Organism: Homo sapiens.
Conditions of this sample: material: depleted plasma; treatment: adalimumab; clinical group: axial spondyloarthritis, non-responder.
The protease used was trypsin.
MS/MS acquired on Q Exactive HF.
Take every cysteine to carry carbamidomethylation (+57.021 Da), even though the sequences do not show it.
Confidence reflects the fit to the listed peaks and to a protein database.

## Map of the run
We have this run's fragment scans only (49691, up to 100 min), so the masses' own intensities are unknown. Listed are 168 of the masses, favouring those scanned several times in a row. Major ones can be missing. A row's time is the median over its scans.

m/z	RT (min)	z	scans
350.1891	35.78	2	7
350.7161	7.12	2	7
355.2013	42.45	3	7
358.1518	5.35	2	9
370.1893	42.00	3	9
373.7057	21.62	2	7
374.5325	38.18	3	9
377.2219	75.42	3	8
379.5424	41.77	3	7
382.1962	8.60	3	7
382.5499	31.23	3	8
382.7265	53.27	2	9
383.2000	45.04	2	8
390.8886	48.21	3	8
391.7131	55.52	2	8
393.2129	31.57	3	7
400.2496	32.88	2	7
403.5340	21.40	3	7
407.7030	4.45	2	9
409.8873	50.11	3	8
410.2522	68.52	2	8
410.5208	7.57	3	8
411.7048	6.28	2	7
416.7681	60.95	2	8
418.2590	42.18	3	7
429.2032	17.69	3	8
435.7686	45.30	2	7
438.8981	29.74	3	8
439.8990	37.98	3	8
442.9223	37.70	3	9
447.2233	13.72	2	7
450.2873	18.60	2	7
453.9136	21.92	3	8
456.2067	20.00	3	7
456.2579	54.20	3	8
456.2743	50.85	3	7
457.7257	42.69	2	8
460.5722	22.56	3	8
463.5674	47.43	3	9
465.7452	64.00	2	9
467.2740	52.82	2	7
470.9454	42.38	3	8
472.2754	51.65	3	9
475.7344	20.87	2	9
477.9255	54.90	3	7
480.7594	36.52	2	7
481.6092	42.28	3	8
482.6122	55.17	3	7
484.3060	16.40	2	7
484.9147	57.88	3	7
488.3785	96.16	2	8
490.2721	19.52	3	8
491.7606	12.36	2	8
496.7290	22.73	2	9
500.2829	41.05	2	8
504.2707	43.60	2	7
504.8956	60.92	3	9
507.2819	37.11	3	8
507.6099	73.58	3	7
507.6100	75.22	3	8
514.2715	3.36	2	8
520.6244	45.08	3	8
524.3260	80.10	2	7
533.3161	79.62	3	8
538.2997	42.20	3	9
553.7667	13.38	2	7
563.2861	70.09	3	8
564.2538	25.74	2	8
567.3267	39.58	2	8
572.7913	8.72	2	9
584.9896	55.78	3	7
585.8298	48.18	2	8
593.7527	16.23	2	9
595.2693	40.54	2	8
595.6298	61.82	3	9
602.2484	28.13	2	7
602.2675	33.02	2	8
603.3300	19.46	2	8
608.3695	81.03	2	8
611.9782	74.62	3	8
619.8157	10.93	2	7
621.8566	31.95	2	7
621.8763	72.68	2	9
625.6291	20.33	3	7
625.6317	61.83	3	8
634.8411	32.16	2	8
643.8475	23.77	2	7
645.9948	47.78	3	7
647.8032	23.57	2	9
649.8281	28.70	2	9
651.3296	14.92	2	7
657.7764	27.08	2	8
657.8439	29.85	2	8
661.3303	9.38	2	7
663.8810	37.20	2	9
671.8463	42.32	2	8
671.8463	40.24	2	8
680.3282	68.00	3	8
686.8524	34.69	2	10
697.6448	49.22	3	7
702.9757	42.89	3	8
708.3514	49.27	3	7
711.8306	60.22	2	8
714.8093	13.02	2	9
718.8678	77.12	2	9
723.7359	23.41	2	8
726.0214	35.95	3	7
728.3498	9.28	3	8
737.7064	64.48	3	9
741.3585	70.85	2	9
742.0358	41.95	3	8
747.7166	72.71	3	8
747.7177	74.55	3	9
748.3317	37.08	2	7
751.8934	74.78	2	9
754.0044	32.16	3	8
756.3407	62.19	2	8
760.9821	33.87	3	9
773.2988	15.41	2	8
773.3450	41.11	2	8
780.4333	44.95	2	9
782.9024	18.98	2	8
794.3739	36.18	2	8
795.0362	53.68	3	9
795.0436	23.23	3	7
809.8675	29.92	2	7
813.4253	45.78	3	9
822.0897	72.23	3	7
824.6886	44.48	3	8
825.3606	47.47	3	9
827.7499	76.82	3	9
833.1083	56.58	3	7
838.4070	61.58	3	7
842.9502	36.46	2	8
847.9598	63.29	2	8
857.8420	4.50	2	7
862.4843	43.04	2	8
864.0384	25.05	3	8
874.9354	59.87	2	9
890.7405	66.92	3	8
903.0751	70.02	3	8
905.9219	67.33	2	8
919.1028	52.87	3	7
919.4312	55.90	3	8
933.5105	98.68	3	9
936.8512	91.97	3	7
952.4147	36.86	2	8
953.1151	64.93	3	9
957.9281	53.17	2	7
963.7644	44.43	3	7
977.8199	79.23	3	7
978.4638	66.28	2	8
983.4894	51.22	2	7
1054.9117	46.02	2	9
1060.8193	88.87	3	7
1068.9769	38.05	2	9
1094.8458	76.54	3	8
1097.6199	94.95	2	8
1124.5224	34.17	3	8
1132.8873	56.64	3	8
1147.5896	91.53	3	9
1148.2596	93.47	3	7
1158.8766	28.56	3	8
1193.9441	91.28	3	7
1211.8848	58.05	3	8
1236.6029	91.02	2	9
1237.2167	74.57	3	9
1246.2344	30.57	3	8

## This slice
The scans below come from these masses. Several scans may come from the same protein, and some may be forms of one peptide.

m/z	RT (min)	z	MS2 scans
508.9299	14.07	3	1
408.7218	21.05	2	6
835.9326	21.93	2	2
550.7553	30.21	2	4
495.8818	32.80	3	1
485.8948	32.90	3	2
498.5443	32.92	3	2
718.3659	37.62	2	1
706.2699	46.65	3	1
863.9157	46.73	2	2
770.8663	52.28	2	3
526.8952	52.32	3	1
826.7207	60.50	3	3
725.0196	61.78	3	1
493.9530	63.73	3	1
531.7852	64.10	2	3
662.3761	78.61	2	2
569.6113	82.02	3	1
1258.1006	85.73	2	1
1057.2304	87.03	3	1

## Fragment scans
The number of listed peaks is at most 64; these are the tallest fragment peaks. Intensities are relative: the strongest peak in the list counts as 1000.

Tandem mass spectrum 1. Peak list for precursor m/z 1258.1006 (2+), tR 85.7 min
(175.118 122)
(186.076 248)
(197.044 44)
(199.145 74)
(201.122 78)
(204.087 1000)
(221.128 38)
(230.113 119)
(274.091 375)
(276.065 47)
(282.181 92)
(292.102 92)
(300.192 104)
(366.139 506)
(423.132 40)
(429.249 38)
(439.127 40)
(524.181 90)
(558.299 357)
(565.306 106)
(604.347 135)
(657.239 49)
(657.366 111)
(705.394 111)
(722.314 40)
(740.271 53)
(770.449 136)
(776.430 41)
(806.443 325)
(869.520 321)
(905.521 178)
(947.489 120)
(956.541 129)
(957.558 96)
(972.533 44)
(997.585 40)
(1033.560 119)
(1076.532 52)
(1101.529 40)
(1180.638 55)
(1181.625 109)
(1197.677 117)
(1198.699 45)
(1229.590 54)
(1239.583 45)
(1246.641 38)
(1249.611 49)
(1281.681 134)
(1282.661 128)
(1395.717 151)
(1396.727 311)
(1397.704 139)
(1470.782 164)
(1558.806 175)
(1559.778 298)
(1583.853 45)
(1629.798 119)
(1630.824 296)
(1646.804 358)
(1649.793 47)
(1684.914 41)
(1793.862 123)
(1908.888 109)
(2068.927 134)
Fragment ions:
- y6, 604.347
- y7 +T, 705.394
- y8 +T, 806.443
- y9 +V, 905.521
- y10 +Q, 1033.560
- y11 +F, 1180.638
- y12 +T, 1281.681
- y13 +N[+0.9840], 1396.727
- y14 +Y, 1559.778
- y15 +A, 1630.824
- y16 +Y, 1793.862
- y17 +D, 1908.888
- y18 +C, 2068.927
- b2 +VV, 199.145
- b3 +T, 300.192
- b6 +FCD, 722.314
- b3-H2O, 282.181
- b4-H2O, 429.249
- int. FCD, 423.132
- int. CDY, 439.127
- int. TFCD, 524.181
Potential peptides:
1. VVTFCDYAYN[+0.9840]TFQVTTGGMVLK (strong)
Source protein: Complement C1q subcomponent subunit B (C1QB, P02746)

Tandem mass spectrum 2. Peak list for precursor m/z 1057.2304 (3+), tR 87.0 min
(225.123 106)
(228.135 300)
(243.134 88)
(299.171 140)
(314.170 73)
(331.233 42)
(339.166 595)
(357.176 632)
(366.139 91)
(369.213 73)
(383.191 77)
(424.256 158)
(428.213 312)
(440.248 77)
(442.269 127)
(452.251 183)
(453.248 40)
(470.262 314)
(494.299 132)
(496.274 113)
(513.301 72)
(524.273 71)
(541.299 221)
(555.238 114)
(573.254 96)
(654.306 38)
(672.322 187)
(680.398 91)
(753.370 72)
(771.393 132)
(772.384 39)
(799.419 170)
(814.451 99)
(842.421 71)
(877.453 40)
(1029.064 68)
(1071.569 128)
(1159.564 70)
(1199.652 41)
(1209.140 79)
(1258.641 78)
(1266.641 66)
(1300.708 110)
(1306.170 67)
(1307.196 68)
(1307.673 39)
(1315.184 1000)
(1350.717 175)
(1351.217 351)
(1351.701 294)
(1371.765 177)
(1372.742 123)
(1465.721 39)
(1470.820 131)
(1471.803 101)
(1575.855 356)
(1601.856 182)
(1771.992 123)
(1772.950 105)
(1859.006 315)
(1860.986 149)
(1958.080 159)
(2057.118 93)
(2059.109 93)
Fragment ions:
- y3 +ALK, 331.233
- y4 +Y, 494.299
- y6 +SV, 680.398
- y9 +YEV, 1071.569
- y10 +K, 1199.652
- y11 +T, 1300.708
- y12 +A, 1371.765
- y13 +V, 1470.820
- y14 +M, 1601.856
- y16 +GL, 1771.992
- y17 +S, 1859.006
- y18 +V, 1958.080
- y19 +V, 2057.118
- y19^2, 1029.064
- y23^2, 1209.140
- y25^2 +PD, 1315.184
- y26^2 +A, 1350.717
- b2 +EI, 243.134
- b3 +N, 357.176
- b4 +L, 470.262
- b5 +A, 541.299
- b7 +PD, 753.370
- y25-H2O^2, 1306.170
- b2-H2O, 225.123
- b3-H2O, 339.166
- b4-H2O, 452.251
- b5-NH3, 524.273
- a4, 442.269
- a5, 513.301
- int. IN, 228.135
- int. NLA, 299.171
- int. PDSSSV, 573.254
- y26^2+i, 1351.217
Potential peptides:
1. EINLAPDSSSVVVSGLMVATKYEVSVYALK (very strong)
Source protein: Fibronectin (FN1, P02751)

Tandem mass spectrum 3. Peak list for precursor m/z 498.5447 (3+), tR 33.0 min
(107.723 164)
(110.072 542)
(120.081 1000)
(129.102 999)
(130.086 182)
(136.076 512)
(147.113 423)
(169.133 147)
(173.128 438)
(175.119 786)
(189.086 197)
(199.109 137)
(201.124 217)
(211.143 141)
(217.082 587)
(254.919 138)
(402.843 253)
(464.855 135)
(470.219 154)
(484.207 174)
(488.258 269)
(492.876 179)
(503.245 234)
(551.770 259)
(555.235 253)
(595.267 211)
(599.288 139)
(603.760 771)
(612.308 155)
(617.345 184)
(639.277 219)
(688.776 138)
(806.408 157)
Fragment ions:
- y1 +R, 175.119
- y4 +NQA, 488.258
- y9^2, 555.235
- y10^2 +P, 603.760
- y10^3, 402.843
- y11^2 +A, 639.277
- b2 +TD, 217.082
- y5-H2O, 599.288
- a2, 189.086
- precursor-NH3^3, 492.876
Potential peptides:
1. TDAPDLPEENQAR plus a potassium ion in place of a proton (+37.956 Da), site not determined (weak)
Source protein: Complement C5 (C5, P01031), if the peptide is right

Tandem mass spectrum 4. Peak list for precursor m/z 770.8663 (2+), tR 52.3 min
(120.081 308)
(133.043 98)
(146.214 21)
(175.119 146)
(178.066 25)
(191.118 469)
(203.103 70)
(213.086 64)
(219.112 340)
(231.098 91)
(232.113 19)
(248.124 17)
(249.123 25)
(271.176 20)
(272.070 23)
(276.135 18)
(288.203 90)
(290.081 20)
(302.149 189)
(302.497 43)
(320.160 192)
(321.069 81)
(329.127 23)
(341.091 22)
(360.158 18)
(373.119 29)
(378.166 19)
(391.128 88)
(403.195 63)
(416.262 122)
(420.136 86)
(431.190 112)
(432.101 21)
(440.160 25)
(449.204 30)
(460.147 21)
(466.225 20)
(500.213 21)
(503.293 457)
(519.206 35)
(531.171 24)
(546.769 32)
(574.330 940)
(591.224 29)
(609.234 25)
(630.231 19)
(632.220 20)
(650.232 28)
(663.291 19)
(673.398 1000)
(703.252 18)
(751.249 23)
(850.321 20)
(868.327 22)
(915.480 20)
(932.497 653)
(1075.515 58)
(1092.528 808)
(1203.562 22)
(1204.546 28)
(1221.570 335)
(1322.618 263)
Fragment ions:
- y1 +R, 175.119
- y2 +L, 288.203
- y3 +Q, 416.262
- y4 +S, 503.293
- y5 +A, 574.330
- y6 +V, 673.398
- y8 +CV, 932.497
- y9 +C, 1092.528
- y9^2, 546.769
- y10 +E, 1221.570
- y11 +T, 1322.618
- b2 +AF, 219.112
- b3 +T, 320.160
- b4 +E, 449.204
- b5 +C, 609.234
- b7 +CV, 868.327
- y2-NH3, 271.176
- y10-H2O, 1203.562
- y10-NH3, 1204.546
- b3-H2O, 302.149
- b4-H2O, 431.190
- b5-H2O, 591.224
- b6-H2O, 751.249
- b7-H2O, 850.321
- a2, 191.118
- int. TE-CO, 203.103
- int. TE-H2O, 213.086
- int. TE, 231.098
- int. FT, 249.123
- int. EC-H2O, 272.070
- int. EC, 290.081
- int. CC, 321.069
- int. FTE-H2O, 360.158
- int. TEC-H2O, 373.119
- int. FTE, 378.166
- int. TEC, 391.128
- int. CCV, 420.136
- int. CCVV, 519.206
- immonium F, 120.081
- immonium C(cam), 133.043
Potential peptides:
1. AFTECCVVASQLR (very strong)
Source protein: Complement C5 (C5, P01031)

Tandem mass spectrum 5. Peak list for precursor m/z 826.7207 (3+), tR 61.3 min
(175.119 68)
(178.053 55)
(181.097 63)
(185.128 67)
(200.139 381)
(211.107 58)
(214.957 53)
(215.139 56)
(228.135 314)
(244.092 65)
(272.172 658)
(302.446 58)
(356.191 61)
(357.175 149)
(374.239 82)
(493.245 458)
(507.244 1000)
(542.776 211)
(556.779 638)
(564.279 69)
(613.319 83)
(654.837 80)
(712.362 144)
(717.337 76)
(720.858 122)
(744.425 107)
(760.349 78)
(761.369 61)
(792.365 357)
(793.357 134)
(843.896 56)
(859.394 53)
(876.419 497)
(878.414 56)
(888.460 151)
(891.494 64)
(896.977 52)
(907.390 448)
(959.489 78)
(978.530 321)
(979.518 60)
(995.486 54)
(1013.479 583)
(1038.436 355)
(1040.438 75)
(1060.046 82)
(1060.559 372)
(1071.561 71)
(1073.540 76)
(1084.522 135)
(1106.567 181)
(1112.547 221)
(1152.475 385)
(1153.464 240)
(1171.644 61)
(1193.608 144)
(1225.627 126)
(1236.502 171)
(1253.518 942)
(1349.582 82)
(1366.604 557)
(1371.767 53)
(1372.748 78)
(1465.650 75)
Fragment ions:
- y1 +R, 175.119
- y2 +P, 272.172
- y4 +YE, 564.279
- y6 +NN, 792.365
- y7 +N[+0.9840], 907.390
- y8 +M, 1038.436
- y9 +N, 1152.475
- y10 +T, 1253.518
- y11 +I, 1366.604
- y14^2 +DHV, 859.394
- b2 +DQ, 244.092
- b7, 876.419
- b8 +H, 1013.479
- b8^2, 507.244
- b9 +V, 1112.547
- b9^2, 556.779
- b10 +I, 1225.627
- b10^2, 613.319
- b12^2 +TN, 720.858
- b14^2 +MN[+0.9840], 843.896
- y10-NH3, 1236.502
- y11-NH3, 1349.582
- y13-NH3^2, 793.357
- b11-H2O^2, 654.837
- b12-NH3^2, 712.362
- int. TI, 215.139
Potential peptides:
1. DQTIRFDHVITNMN[+0.9840]NNYEPR (strong)
Source protein: Complement C1q subcomponent subunit B (C1QB, P02746)

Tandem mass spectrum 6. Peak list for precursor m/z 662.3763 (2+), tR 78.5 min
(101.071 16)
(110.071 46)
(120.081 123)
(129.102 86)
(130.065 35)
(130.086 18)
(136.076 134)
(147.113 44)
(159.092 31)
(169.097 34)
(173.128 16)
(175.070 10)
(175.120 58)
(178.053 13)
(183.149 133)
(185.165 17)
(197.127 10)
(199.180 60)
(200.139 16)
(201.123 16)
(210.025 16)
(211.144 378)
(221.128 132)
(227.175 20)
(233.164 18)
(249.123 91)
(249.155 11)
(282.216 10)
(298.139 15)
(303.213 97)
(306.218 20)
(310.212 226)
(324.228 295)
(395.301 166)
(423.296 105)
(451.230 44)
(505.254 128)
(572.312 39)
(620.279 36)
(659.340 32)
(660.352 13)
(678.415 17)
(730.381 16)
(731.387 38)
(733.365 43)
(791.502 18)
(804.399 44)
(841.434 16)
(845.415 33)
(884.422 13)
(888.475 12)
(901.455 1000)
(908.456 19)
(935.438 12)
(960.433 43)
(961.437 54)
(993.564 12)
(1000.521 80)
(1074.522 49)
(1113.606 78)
Fragment ions:
- y1 +R, 175.120
- y4 +GCL, 505.254
- y5 +D, 620.279
- y6 +L, 733.365
- y7 +A, 804.399
- y8 +P, 901.455
- y8^2, 451.230
- y9 +V, 1000.521
- y10 +L, 1113.606
- b2 +LP, 211.144
- b3 +L, 324.228
- b4 +V, 423.296
- y8-NH3, 884.422
- b3-H2O, 306.218
- a2, 183.149
- a4, 395.301
- int. PA, 169.097
- int. VP, 197.127
- int. PLV, 310.212
Potential peptides:
1. LPLVPALDGCLR (very strong)
Source protein: Sex hormone-binding globulin (SHBG, P04278)

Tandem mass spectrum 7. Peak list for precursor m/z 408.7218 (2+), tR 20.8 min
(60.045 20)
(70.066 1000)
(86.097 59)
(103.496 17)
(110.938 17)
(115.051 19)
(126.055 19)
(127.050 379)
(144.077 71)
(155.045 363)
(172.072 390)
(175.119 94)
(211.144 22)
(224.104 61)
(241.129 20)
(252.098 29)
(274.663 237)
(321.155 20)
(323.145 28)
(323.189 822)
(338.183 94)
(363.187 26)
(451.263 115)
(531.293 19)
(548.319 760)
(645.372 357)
Fragment ions:
- y1 +R, 175.119
- y2 +Y, 338.183
- y3 +I, 451.263
- y4 +P, 548.319
- y4^2, 274.663
- y5 +P, 645.372
- y5^2, 323.189
- b2 +GN, 172.072
- y2-NH3, 321.155
- y4-NH3, 531.293
- b2-NH3, 155.045
- b3-NH3, 252.098
- a2, 144.077
- a3, 241.129
- int. PI, 211.144
- immonium P, 70.066
- immonium L/I, 86.097
Potential peptides:
1. GNPPIYR (very strong)
Source protein: Complement C5 (C5, P01031)

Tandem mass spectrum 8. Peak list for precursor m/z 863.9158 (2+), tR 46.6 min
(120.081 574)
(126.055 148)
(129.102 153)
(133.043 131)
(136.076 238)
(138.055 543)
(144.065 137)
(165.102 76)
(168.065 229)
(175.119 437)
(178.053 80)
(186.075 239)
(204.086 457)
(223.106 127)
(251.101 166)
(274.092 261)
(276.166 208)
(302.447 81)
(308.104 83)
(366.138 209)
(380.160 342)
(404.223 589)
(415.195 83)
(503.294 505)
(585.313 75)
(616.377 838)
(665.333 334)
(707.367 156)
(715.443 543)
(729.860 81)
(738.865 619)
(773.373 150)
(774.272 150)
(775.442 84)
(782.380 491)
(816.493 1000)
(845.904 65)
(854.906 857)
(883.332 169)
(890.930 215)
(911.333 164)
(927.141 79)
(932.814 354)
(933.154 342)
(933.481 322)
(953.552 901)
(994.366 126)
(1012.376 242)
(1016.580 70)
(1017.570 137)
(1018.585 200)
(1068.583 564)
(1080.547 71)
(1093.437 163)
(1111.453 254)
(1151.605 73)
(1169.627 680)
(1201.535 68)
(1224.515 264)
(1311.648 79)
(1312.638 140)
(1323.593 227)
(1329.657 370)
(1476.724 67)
Fragment ions:
- y1 +R, 175.119
- y2 +T, 276.166
- y3 +Q, 404.223
- y4 +V, 503.294
- y5 +L, 616.377
- y6 +V, 715.443
- y7 +T, 816.493
- y8 +H, 953.552
- y9 +D, 1068.583
- y10 +T, 1169.627
- y10^2, 585.313
- y11 +C, 1329.657
- y11^2, 665.333
- y12 +F, 1476.724
- y12^2, 738.865
- y13^2 +S, 782.380
- b2 +YS, 251.101
- b6, 774.272
- b7 +H, 911.333
- b8 +T, 1012.376
- b9 +V, 1111.453
- b11 +LV, 1323.593
- y10-H2O, 1151.605
- y11-H2O, 1311.648
- y11-NH3, 1312.638
- y12-H2O^2, 729.860
- y13-H2O^2, 773.373
- b3-H2O, 380.160
- b8-H2O, 994.366
- b9-H2O, 1093.437
- a2, 223.106
- a7, 883.332
- precursor-H2O^2, 854.906
- int. FC, 308.104
- immonium F, 120.081
- immonium C(cam), 133.043
- immonium Y, 136.076
Potential peptides:
1. YSFCTDHTVLVQTR (very strong)
Source protein: Fibronectin (FN1, P02751)

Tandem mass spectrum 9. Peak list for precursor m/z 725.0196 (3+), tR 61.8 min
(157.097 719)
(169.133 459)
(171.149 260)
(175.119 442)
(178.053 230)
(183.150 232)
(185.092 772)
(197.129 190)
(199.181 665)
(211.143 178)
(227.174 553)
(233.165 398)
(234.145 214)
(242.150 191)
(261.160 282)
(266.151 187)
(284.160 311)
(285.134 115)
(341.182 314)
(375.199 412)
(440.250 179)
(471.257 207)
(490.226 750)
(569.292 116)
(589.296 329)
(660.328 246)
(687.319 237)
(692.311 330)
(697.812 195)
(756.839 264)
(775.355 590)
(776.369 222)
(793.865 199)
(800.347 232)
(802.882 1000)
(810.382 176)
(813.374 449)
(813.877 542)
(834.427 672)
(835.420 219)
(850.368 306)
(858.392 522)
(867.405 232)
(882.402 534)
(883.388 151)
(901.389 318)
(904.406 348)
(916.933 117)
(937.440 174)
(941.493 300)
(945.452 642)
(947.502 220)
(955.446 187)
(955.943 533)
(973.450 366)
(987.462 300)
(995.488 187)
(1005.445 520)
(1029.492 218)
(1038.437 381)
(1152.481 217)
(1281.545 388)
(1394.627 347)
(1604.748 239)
Fragment ions:
- y2 +SK, 234.145
- y7, 800.347
- y8 +T, 901.389
- y9 +H, 1038.437
- y11 +NE, 1281.545
- y12 +L, 1394.627
- y12^2, 697.812
- y14 +PI, 1604.748
- y14^2, 802.882
- y15^2 +Q[+0.9840], 867.405
- y16^2 +V, 916.933
- y17^2 +G, 945.452
- b2 +SP, 185.092
- b3 +V, 284.160
- b4 +G, 341.182
- b5 +V, 440.250
- b6 +Q[+0.9840], 569.292
- y8-H2O, 883.388
- y14-H2O^2, 793.865
- y15-H2O^2, 858.392
- b3-H2O, 266.151
- b19-NH3^2, 1005.445
- a2, 157.097
Potential peptides:
1. SPVGVQ[+0.9840]PILNEHTFCAGMSK (very strong)
Source protein: Haptoglobin (HP, P00738)

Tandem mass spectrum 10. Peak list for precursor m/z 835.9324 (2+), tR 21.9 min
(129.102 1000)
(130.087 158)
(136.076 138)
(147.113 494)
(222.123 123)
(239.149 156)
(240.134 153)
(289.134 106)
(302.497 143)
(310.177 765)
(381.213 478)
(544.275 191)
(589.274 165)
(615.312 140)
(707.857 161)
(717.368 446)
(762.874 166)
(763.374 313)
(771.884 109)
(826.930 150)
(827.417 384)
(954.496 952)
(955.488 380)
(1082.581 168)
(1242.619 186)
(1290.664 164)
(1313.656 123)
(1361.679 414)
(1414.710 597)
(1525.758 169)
Fragment ions:
- y1 +K, 147.113
- y2 +Y, 310.177
- y3 +A, 381.213
- y4 +Y, 544.275
- y5 +A, 615.312
- y8 +PEI, 954.496
- y9 +K, 1082.581
- y10 +C, 1242.619
- y11 +A, 1313.656
- y12 +T, 1414.710
- y12^2, 707.857
- y13^2 +Q, 771.884
- b5, 589.274
- b6 +K, 717.368
- b11, 1290.664
- b12 +A, 1361.679
- b13^2 +Y, 762.874
- y1-H2O, 129.102
- y1-NH3, 130.087
- y13-NH3, 1525.758
- y13-NH3^2, 763.374
- b2-H2O, 239.149
- b2-NH3, 240.134
- precursor-H2O^2, 826.930
- precursor-NH3^2, 827.417
- int. CK, 289.134
- immonium Y, 136.076
Potential peptides:
1. KQTACKPEIAYAYK (very strong)
Source protein: Complement C5 (C5, P01031)

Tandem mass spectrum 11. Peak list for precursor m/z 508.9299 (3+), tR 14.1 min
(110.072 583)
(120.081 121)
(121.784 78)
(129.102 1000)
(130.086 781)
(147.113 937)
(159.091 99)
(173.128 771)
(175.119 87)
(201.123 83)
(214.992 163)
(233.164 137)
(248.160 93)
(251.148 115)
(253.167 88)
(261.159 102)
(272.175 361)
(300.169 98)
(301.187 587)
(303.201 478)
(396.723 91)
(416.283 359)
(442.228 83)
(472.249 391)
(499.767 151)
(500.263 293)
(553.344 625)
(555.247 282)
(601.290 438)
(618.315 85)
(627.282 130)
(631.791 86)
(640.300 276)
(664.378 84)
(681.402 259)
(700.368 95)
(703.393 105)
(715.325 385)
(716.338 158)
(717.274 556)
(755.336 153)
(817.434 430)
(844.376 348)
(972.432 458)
Fragment ions:
- y1 +K, 147.113
- y3 +GV, 303.201
- y4 +L, 416.283
- y5 +H, 553.344
- y6 +Q, 681.402
- b4, 472.249
- b5 +E, 601.290
- b6 +N, 715.325
- b7 +E, 844.376
- b8 +Q, 972.432
- b9^2 +H, 555.247
- b11^2 +LG, 640.300
- y1-H2O, 129.102
- y1-NH3, 130.086
- y6-NH3, 664.378
- y7-H2O^2, 396.723
- b2-NH3, 253.167
- b11-NH3^2, 631.791
- int. HL, 251.148
- immonium H, 110.072
Potential peptides:
1. LRSDENEQHLGVK (very strong)
Source protein: Mannan-binding lectin serine protease 1 (MASP1, P48740)

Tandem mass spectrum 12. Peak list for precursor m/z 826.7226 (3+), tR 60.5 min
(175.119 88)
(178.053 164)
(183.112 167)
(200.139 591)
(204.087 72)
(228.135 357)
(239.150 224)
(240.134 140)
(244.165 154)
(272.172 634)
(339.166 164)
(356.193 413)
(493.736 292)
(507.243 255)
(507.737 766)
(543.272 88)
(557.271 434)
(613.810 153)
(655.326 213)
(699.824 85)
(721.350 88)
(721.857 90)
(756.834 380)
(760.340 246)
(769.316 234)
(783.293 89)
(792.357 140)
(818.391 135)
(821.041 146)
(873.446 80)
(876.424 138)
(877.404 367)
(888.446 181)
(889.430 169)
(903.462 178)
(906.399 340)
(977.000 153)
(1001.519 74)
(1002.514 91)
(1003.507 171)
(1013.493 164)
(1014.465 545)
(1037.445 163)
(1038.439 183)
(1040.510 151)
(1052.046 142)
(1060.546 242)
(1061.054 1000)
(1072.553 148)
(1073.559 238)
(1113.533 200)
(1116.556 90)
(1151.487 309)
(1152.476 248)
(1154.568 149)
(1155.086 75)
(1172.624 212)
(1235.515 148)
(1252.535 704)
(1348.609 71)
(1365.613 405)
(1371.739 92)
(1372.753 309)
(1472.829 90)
Same precursor as scan 5. A modification may sit on another residue here, which would move the fragments between the two sites. Recurring here: scan 5's y1, y2 and y6.
Fragment ions:
- y1 +R, 175.119
- y2 +P, 272.172
- y6, 792.357
- y7 +N, 906.399
- y8 +M, 1037.445
- y9 +N, 1151.487
- y10 +T, 1252.535
- y11 +I, 1365.613
- b7, 877.404
- b8 +H, 1014.465
- b8^2, 507.737
- b9 +V, 1113.533
- b9^2, 557.271
- b10^2 +I, 613.810
- b12^2 +TN, 721.350
- y10-NH3, 1235.515
- y11-NH3, 1348.609
- b11-H2O^2, 655.326
- precursor-NH3^3, 821.041
- b12^2+i, 721.857
- y8+i, 1038.439
Potential peptides:
1. DQ[+0.9840]TIRFDHVITNMNNNYEPR (strong)
Source protein: Complement C1q subcomponent subunit B (C1QB, P02746)

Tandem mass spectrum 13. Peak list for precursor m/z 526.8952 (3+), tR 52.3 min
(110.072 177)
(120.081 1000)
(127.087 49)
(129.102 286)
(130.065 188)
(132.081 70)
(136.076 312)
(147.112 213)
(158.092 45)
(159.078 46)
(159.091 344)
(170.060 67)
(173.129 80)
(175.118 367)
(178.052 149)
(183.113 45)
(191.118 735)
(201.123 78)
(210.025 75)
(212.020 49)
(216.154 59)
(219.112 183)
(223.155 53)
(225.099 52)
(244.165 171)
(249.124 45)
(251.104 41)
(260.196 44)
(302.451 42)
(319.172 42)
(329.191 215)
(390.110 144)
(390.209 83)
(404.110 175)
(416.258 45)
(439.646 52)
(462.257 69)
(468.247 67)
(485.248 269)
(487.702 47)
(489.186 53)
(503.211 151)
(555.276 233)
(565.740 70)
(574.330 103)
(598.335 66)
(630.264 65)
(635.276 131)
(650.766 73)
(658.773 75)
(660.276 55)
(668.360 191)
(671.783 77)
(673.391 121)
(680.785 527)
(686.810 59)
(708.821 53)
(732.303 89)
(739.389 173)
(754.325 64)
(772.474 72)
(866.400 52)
Against scan 4, the neutral mass is about 37.95 Da heavier. The peaks in common include scan 4's b2, y1, y3, y5 and y6.
Fragment ions:
- y1 +R, 175.118
- y3 +QL, 416.258
- y5 +AS, 574.330
- y6 +V, 673.391
- y7 +V, 772.474
- y10^2 +E[+37.9469]CC, 630.264
- y11^2 +T, 680.785
- y12^2 +F, 754.325
- b2 +AF, 219.112
- y1-NH3, 158.092
- y11-H2O^2, 671.783
- a2, 191.118
- immonium F, 120.081
Potential peptides:
1. AFTECCVVASQLR and a calcium ion in place of two protons (+37.947 Da), position not fixed by the fragments (strong)
Source protein: Complement C5 (C5, P01031)

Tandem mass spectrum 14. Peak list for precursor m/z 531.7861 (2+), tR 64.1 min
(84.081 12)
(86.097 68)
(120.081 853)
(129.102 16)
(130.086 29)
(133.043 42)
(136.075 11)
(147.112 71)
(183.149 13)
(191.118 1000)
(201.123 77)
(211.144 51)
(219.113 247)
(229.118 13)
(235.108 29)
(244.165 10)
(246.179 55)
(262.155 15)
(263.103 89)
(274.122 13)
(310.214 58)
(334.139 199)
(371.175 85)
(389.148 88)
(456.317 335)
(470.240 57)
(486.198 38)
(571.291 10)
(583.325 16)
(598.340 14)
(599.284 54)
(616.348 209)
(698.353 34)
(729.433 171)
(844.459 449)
Fragment ions:
- y1 +K, 147.112
- y2 +V, 246.179
- y4 +PL, 456.317
- y5 +C, 616.348
- y6 +I, 729.433
- y7 +D, 844.459
- b2 +AF, 219.113
- b3 +D, 334.139
- y1-H2O, 129.102
- y1-NH3, 130.086
- a2, 191.118
- int. PL-CO, 183.149
- int. DI-CO, 201.123
- int. PL, 211.144
- int. DI, 229.118
- int. FD-CO, 235.108
- int. FD, 263.103
- int. IC, 274.122
- int. PLV, 310.214
- int. ICP, 371.175
- int. DIC, 389.148
- int. CPLV, 470.240
- int. DICP, 486.198
- immonium K-NH3, 84.081
- immonium L/I, 86.097
- immonium F, 120.081
- immonium C(cam), 133.043
Potential peptides:
1. AFDICPLVK (very strong)
Source protein: Complement C5 (C5, P01031)

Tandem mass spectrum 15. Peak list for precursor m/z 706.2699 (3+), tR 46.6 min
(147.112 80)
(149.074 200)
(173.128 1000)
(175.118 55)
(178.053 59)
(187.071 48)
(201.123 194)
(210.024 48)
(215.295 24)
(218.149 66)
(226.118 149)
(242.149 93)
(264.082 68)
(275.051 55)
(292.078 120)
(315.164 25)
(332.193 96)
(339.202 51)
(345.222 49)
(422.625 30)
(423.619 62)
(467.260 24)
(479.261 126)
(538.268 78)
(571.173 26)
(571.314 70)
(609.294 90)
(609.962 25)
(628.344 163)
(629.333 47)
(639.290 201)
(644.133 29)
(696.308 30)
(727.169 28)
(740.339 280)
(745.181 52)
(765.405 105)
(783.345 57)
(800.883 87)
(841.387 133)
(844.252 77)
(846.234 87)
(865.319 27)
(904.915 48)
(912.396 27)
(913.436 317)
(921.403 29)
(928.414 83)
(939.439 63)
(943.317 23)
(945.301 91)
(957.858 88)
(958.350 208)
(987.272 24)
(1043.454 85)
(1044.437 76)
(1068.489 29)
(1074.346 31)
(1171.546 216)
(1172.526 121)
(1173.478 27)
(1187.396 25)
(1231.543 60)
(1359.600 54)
Fragment ions: no ion series assigned
Potential peptides: none found

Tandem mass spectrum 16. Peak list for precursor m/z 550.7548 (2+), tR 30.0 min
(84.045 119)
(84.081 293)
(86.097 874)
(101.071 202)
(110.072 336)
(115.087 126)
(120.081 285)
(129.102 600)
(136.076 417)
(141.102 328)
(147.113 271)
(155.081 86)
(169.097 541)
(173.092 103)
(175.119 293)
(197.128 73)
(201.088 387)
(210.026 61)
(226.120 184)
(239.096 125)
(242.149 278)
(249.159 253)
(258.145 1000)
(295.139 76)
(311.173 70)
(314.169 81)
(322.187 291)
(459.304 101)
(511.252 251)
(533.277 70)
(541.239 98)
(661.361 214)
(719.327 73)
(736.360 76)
Fragment ions: no ion series assigned
Potential peptides: no confident match

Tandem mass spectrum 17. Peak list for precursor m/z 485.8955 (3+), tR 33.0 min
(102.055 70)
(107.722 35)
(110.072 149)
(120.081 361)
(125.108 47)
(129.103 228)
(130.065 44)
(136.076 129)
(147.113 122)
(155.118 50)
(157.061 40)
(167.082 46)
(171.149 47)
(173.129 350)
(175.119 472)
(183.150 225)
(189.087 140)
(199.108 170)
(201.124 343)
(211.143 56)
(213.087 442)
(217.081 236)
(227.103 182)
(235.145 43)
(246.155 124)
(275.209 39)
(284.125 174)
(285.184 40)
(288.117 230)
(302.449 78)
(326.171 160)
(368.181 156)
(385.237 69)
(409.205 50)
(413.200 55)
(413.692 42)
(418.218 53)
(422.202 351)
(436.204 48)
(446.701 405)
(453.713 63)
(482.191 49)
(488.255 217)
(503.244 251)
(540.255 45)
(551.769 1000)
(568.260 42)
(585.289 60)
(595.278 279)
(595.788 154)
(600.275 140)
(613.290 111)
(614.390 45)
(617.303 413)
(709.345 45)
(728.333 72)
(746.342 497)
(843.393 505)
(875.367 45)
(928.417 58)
Fragment ions:
- y1 +R, 175.119
- y2 +A, 246.155
- y4 +NQ, 488.255
- y5 +E, 617.303
- y6 +E, 746.342
- y7 +P, 843.393
- y7^2, 422.202
- b2 +TD, 217.081
- b3 +A, 288.117
- b6 +PDL, 613.290
- y5-NH3, 600.275
- y6-H2O, 728.333
- y7-H2O^2, 413.200
- y7-NH3^2, 413.692
- b5-H2O, 482.191
- b6-H2O, 595.278
- a2, 189.087
- a6, 585.289
- int. DAP, 284.125
- int. PDL, 326.171
- immonium E, 102.055
Potential peptides:
1. TDAPDLPEENQAR (very strong)
Source protein: Complement C5 (C5, P01031)

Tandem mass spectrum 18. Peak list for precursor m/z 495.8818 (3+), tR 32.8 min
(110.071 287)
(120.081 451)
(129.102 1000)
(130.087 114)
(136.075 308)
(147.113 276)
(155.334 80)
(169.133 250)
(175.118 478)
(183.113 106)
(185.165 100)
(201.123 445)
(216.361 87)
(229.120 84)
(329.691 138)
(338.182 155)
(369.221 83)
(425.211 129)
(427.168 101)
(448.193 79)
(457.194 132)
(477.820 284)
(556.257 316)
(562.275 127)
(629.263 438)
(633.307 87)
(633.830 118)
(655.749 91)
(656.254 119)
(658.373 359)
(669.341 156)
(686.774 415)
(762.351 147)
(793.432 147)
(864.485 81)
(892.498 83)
Fragment ions:
- y1 +R, 175.118
- y2 +Y, 338.182
- y4 +SH, 562.275
- y5 +A, 633.307
- y6 +E, 762.351
- y10^2, 629.263
- y11^2 +D, 686.774
- b2 +ID, 229.120
- b11^2, 656.254
- a2, 201.123
- immonium H, 110.071
- immonium Y, 136.075
Potential peptides:
1. IDTQDIEASHYR with a calcium ion in place of two protons (+37.947 Da) (unlocalised) (strong)
Source protein: Complement C5 (C5, P01031)

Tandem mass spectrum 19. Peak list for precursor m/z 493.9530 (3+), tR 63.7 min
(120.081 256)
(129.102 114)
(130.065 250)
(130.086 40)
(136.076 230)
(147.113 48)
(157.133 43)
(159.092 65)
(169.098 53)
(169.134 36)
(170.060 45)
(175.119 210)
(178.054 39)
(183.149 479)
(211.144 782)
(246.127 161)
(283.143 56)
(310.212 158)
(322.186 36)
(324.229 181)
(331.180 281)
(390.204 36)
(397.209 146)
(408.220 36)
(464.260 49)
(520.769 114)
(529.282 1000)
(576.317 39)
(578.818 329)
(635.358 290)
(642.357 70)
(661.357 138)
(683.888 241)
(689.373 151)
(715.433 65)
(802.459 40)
Against scan 6, the neutral mass is about 156.10 Da heavier. The peaks in common include that scan's b2, b3 and y1. Moved by the same mass, divided by the ion's charge: that scan's y4 to 661.357 (y5 here), y8^2 to 529.282 (y9^2 here).
Fragment ions:
- y1 +R, 175.119
- y5, 661.357
- y5^2, 331.180
- y9^2, 529.282
- y10^2 +V, 578.818
- y11^2 +L, 635.358
- y12^2 +P, 683.888
- b2 +LP, 211.144
- b3 +L, 324.229
- y9-NH3^2, 520.769
- a2, 183.149
- int. PA, 169.098
- int. PLV, 310.212
- int. PALD, 397.209
Potential peptides:
1. LPLVPALDGCLRR (very strong)
Source protein: Sex hormone-binding globulin (SHBG, P04278)

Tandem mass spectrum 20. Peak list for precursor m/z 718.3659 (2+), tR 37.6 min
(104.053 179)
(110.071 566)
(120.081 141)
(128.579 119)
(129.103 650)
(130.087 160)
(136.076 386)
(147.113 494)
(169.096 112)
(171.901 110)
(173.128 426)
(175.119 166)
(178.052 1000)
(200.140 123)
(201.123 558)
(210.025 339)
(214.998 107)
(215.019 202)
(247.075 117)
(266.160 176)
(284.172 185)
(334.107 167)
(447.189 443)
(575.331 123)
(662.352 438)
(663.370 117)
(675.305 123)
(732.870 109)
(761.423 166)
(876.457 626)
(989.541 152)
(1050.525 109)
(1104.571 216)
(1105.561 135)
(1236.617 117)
Fragment ions:
- y1 +K, 147.113
- y2 +H, 284.172
- y4 +YK, 575.331
- y6 +VS, 761.423
- y7 +D, 876.457
- y8 +I, 989.541
- y9 +D, 1104.571
- b2 +LS, 201.123
- b4 +MD, 447.189
- b6 +ID, 675.305
- y1-H2O, 129.103
- y1-NH3, 130.087
- y2-H2O, 266.160
- a2, 173.128
- int. MD, 247.075
- int. SMD, 334.107
- immonium M, 104.053
- immonium H, 110.071
- immonium Y, 136.076
Potential peptides:
1. LSMDIDVSYKHK (very strong)
Source protein: Complement C5 (C5, P01031)

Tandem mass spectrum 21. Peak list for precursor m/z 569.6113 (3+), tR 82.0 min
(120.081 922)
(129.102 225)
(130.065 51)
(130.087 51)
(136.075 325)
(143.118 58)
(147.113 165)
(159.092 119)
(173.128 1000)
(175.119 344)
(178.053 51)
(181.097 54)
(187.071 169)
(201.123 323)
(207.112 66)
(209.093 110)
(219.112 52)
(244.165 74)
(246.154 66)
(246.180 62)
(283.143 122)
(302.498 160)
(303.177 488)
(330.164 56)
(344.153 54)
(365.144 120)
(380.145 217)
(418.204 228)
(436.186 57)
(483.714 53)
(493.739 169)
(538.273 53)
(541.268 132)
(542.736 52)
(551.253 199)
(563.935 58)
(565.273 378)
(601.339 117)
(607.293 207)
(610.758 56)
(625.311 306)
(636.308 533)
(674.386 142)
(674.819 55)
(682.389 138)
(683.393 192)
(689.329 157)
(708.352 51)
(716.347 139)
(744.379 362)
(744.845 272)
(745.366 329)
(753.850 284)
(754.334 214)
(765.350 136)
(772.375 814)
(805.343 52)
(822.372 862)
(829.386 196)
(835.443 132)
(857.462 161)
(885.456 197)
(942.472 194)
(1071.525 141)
Fragment ions:
- y1 +R, 175.119
- y2 +A, 246.154
- y5 +NQI, 601.339
- y7 +SF, 835.443
- y9^2 +D[+37.9559]L, 551.253
- y11^2 +YL, 689.329
- y12^2 +E, 753.850
- b2 +SL, 201.123
- b3 +E, 330.164
- y9-NH3^2, 542.736
- y12-H2O^2, 744.845
- a2, 173.128
- precursor-NH3^3, 563.935
- immonium F, 120.081
- immonium Y, 136.075
Potential peptides:
1. SLEYLDLSFNQIAR plus a potassium ion in place of a proton (+37.956 Da), site not determined (strong)
Source protein: Lumican (LUM, P51884)

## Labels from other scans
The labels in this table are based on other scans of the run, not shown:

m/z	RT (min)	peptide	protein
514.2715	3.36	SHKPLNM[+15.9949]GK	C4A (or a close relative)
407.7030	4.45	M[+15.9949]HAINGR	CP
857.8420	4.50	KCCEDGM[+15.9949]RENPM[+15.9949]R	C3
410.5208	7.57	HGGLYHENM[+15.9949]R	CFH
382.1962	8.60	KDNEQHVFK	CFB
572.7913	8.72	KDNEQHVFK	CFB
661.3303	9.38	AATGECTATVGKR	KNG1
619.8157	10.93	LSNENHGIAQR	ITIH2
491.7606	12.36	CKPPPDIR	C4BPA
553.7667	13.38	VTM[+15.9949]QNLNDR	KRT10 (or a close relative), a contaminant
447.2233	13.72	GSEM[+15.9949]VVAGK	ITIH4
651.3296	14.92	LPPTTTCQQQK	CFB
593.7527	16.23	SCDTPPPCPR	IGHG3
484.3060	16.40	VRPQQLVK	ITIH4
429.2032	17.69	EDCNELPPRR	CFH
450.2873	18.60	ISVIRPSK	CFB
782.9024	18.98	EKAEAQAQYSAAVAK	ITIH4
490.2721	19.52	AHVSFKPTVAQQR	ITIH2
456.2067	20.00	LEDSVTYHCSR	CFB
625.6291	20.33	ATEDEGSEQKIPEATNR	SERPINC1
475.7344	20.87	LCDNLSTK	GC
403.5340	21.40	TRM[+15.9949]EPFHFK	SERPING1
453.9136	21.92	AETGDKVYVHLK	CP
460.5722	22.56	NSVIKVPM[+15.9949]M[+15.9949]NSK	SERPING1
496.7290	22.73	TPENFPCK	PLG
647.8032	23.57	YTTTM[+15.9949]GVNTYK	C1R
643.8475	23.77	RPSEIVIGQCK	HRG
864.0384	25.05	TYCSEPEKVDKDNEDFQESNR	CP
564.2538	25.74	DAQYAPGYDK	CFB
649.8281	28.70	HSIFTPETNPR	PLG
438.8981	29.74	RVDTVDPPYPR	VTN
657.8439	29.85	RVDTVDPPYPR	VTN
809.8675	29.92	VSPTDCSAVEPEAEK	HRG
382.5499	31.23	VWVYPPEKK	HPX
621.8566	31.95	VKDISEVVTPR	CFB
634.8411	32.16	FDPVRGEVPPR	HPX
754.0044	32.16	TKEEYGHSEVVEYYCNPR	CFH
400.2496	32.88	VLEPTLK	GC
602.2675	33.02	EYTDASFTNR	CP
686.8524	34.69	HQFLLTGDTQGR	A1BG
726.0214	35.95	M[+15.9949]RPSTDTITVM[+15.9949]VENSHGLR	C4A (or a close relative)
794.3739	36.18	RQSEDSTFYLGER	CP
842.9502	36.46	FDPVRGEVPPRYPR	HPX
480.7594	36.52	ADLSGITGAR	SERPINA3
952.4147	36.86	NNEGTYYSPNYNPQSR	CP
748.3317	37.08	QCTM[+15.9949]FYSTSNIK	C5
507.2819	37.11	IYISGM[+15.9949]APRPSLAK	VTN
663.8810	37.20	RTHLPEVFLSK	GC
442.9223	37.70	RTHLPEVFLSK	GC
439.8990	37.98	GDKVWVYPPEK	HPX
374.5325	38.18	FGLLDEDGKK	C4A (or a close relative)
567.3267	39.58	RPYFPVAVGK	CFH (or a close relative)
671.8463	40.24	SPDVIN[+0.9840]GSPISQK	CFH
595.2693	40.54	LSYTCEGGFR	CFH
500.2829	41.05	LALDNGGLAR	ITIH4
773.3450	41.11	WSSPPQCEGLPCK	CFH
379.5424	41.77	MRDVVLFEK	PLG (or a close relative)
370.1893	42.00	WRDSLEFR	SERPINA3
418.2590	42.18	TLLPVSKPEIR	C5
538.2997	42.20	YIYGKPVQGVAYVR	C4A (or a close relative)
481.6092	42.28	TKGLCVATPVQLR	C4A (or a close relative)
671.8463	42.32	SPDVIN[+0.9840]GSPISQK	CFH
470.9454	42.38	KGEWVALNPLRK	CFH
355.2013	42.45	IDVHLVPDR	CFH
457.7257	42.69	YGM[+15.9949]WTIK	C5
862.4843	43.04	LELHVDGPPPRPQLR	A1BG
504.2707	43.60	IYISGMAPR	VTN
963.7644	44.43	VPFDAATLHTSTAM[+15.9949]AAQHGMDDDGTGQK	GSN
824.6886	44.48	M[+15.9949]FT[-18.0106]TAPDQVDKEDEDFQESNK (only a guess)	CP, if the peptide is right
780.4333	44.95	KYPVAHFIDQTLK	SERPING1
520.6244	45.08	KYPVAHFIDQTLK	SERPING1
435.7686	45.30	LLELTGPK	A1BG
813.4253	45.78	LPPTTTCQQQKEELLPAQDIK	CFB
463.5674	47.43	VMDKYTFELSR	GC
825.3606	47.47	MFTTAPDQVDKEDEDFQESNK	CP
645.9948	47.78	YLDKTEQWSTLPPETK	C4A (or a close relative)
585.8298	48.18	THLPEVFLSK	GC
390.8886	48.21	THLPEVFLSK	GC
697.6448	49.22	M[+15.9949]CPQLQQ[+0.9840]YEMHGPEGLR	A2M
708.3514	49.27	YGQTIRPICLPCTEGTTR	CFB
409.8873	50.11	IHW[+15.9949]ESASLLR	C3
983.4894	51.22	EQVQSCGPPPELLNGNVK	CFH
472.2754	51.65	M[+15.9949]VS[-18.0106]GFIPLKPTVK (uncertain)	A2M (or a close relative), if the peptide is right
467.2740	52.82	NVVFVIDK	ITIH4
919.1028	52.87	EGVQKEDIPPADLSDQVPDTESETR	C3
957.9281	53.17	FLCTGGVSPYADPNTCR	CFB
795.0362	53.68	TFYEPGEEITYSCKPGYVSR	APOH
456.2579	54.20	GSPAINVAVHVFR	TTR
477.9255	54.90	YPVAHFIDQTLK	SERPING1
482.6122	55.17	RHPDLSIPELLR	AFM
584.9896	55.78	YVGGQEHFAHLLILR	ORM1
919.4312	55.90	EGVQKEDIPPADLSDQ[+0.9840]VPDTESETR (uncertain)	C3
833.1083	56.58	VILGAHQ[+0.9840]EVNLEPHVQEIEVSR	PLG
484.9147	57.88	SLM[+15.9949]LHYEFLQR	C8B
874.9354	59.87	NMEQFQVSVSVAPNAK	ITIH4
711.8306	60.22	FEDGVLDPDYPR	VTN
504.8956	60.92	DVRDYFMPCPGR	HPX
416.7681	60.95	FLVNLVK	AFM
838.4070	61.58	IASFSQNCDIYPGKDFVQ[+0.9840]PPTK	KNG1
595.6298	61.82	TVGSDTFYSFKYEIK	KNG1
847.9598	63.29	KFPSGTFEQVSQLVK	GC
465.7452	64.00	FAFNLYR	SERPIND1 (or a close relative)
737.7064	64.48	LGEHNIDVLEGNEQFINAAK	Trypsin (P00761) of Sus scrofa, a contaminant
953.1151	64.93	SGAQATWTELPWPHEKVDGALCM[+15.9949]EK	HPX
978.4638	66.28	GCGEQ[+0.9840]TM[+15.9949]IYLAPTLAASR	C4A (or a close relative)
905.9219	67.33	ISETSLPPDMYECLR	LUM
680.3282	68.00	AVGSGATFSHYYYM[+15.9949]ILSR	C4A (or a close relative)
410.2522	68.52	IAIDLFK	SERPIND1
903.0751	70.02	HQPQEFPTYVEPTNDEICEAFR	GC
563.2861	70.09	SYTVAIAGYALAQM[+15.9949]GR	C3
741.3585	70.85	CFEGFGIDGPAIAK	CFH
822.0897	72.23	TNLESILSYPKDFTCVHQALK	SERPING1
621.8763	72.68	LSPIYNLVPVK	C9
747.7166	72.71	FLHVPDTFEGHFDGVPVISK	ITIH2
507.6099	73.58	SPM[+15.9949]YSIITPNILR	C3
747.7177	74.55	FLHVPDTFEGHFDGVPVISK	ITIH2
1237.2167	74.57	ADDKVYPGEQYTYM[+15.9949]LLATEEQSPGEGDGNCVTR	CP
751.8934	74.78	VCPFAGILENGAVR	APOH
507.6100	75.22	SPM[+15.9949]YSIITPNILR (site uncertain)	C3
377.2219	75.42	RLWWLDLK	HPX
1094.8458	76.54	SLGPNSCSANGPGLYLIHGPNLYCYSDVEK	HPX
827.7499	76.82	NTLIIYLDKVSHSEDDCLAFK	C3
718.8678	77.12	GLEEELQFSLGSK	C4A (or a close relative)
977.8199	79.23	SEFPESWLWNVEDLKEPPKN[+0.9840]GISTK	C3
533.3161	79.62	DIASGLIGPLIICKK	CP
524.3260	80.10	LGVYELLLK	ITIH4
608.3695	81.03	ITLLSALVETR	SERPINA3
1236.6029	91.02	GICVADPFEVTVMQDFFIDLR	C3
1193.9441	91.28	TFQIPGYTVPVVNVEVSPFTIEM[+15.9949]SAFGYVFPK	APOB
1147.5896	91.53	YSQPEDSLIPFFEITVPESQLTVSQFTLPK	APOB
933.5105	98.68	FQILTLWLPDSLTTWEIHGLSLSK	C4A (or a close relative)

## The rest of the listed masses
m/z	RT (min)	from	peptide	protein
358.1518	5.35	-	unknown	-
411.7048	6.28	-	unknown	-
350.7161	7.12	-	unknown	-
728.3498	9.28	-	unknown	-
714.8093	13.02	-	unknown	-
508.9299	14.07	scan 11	LRSDENEQHLGVK	MASP1
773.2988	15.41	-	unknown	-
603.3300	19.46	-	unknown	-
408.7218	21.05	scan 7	GNPPIYR	C5
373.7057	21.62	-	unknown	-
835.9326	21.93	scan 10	KQTACKPEIAYAYK	C5
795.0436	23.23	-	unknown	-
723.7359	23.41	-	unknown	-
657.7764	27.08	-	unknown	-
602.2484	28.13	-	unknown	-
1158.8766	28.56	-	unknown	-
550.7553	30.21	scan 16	unknown	-
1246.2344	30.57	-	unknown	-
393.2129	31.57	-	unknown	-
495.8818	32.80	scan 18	IDTQDIEASHYR with a calcium ion in place of two protons (+37.947 Da) (unlocalised)	C5
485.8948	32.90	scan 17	TDAPDLPEENQAR	C5
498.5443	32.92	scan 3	TDAPDLPEENQAR with a potassium ion in place of a proton (+37.956 Da) (unlocalised) (only a guess)	C5, if the peptide is right
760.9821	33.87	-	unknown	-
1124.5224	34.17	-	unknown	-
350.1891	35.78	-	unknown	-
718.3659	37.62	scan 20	LSMDIDVSYKHK	C5
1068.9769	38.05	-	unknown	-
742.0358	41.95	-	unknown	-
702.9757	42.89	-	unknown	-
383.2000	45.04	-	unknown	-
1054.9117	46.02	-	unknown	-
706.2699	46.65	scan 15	unknown	-
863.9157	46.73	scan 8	YSFCTDHTVLVQTR	FN1
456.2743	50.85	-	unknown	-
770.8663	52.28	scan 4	AFTECCVVASQLR	C5
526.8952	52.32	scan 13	AFTECCVVASQLR and a calcium ion in place of two protons (+37.947 Da), position not fixed by the fragments	C5
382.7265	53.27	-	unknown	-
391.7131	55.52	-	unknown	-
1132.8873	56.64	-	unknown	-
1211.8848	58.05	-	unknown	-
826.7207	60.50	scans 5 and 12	DQ[+0.9840]TIRFDHVITNMNNNYEPR	C1QB
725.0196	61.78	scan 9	SPVGVQ[+0.9840]PILNEHTFCAGMSK	HP
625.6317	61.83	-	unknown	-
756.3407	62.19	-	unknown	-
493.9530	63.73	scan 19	LPLVPALDGCLRR	SHBG
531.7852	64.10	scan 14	AFDICPLVK	C5
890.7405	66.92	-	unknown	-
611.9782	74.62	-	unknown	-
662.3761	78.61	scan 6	LPLVPALDGCLR	SHBG
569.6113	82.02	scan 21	SLEYLDLSFNQIAR + a potassium ion in place of a proton (+37.956 Da) (site open)	LUM
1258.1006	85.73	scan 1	VVTFCDYAYN[+0.9840]TFQVTTGGMVLK	C1QB
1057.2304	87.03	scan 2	EINLAPDSSSVVVSGLMVATKYEVSVYALK	FN1
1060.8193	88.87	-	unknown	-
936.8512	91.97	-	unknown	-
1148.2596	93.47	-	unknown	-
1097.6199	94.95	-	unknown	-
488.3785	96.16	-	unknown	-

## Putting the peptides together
- Scans 1, 5 and 12: 2 peptides of Complement C1q subcomponent subunit B (C1QB, P02746). These scans cover residues 137-156 and 194-215 of its 253 residues.
- Scans 2 and 8: 2 peptides of Fibronectin (FN1, P02751). These scans cover residues 398-411 and 1858-1887 of its 2477 residues.
- Scans 4, 7, 10, 13, 14, 17, 18 and 20: 7 peptides of Complement C5 (C5, P01031). These scans cover residues 437-449, 727-739, 1155-1163, 1220-1226, 1309-1320, 1381-1392 and 1549-1562 of its 1676 residues. Scan 3 may belong here too.
- Scans 6 and 19: 2 peptides of Sex hormone-binding globulin (SHBG, P04278). These scans cover residues 184-196 of its 402 residues.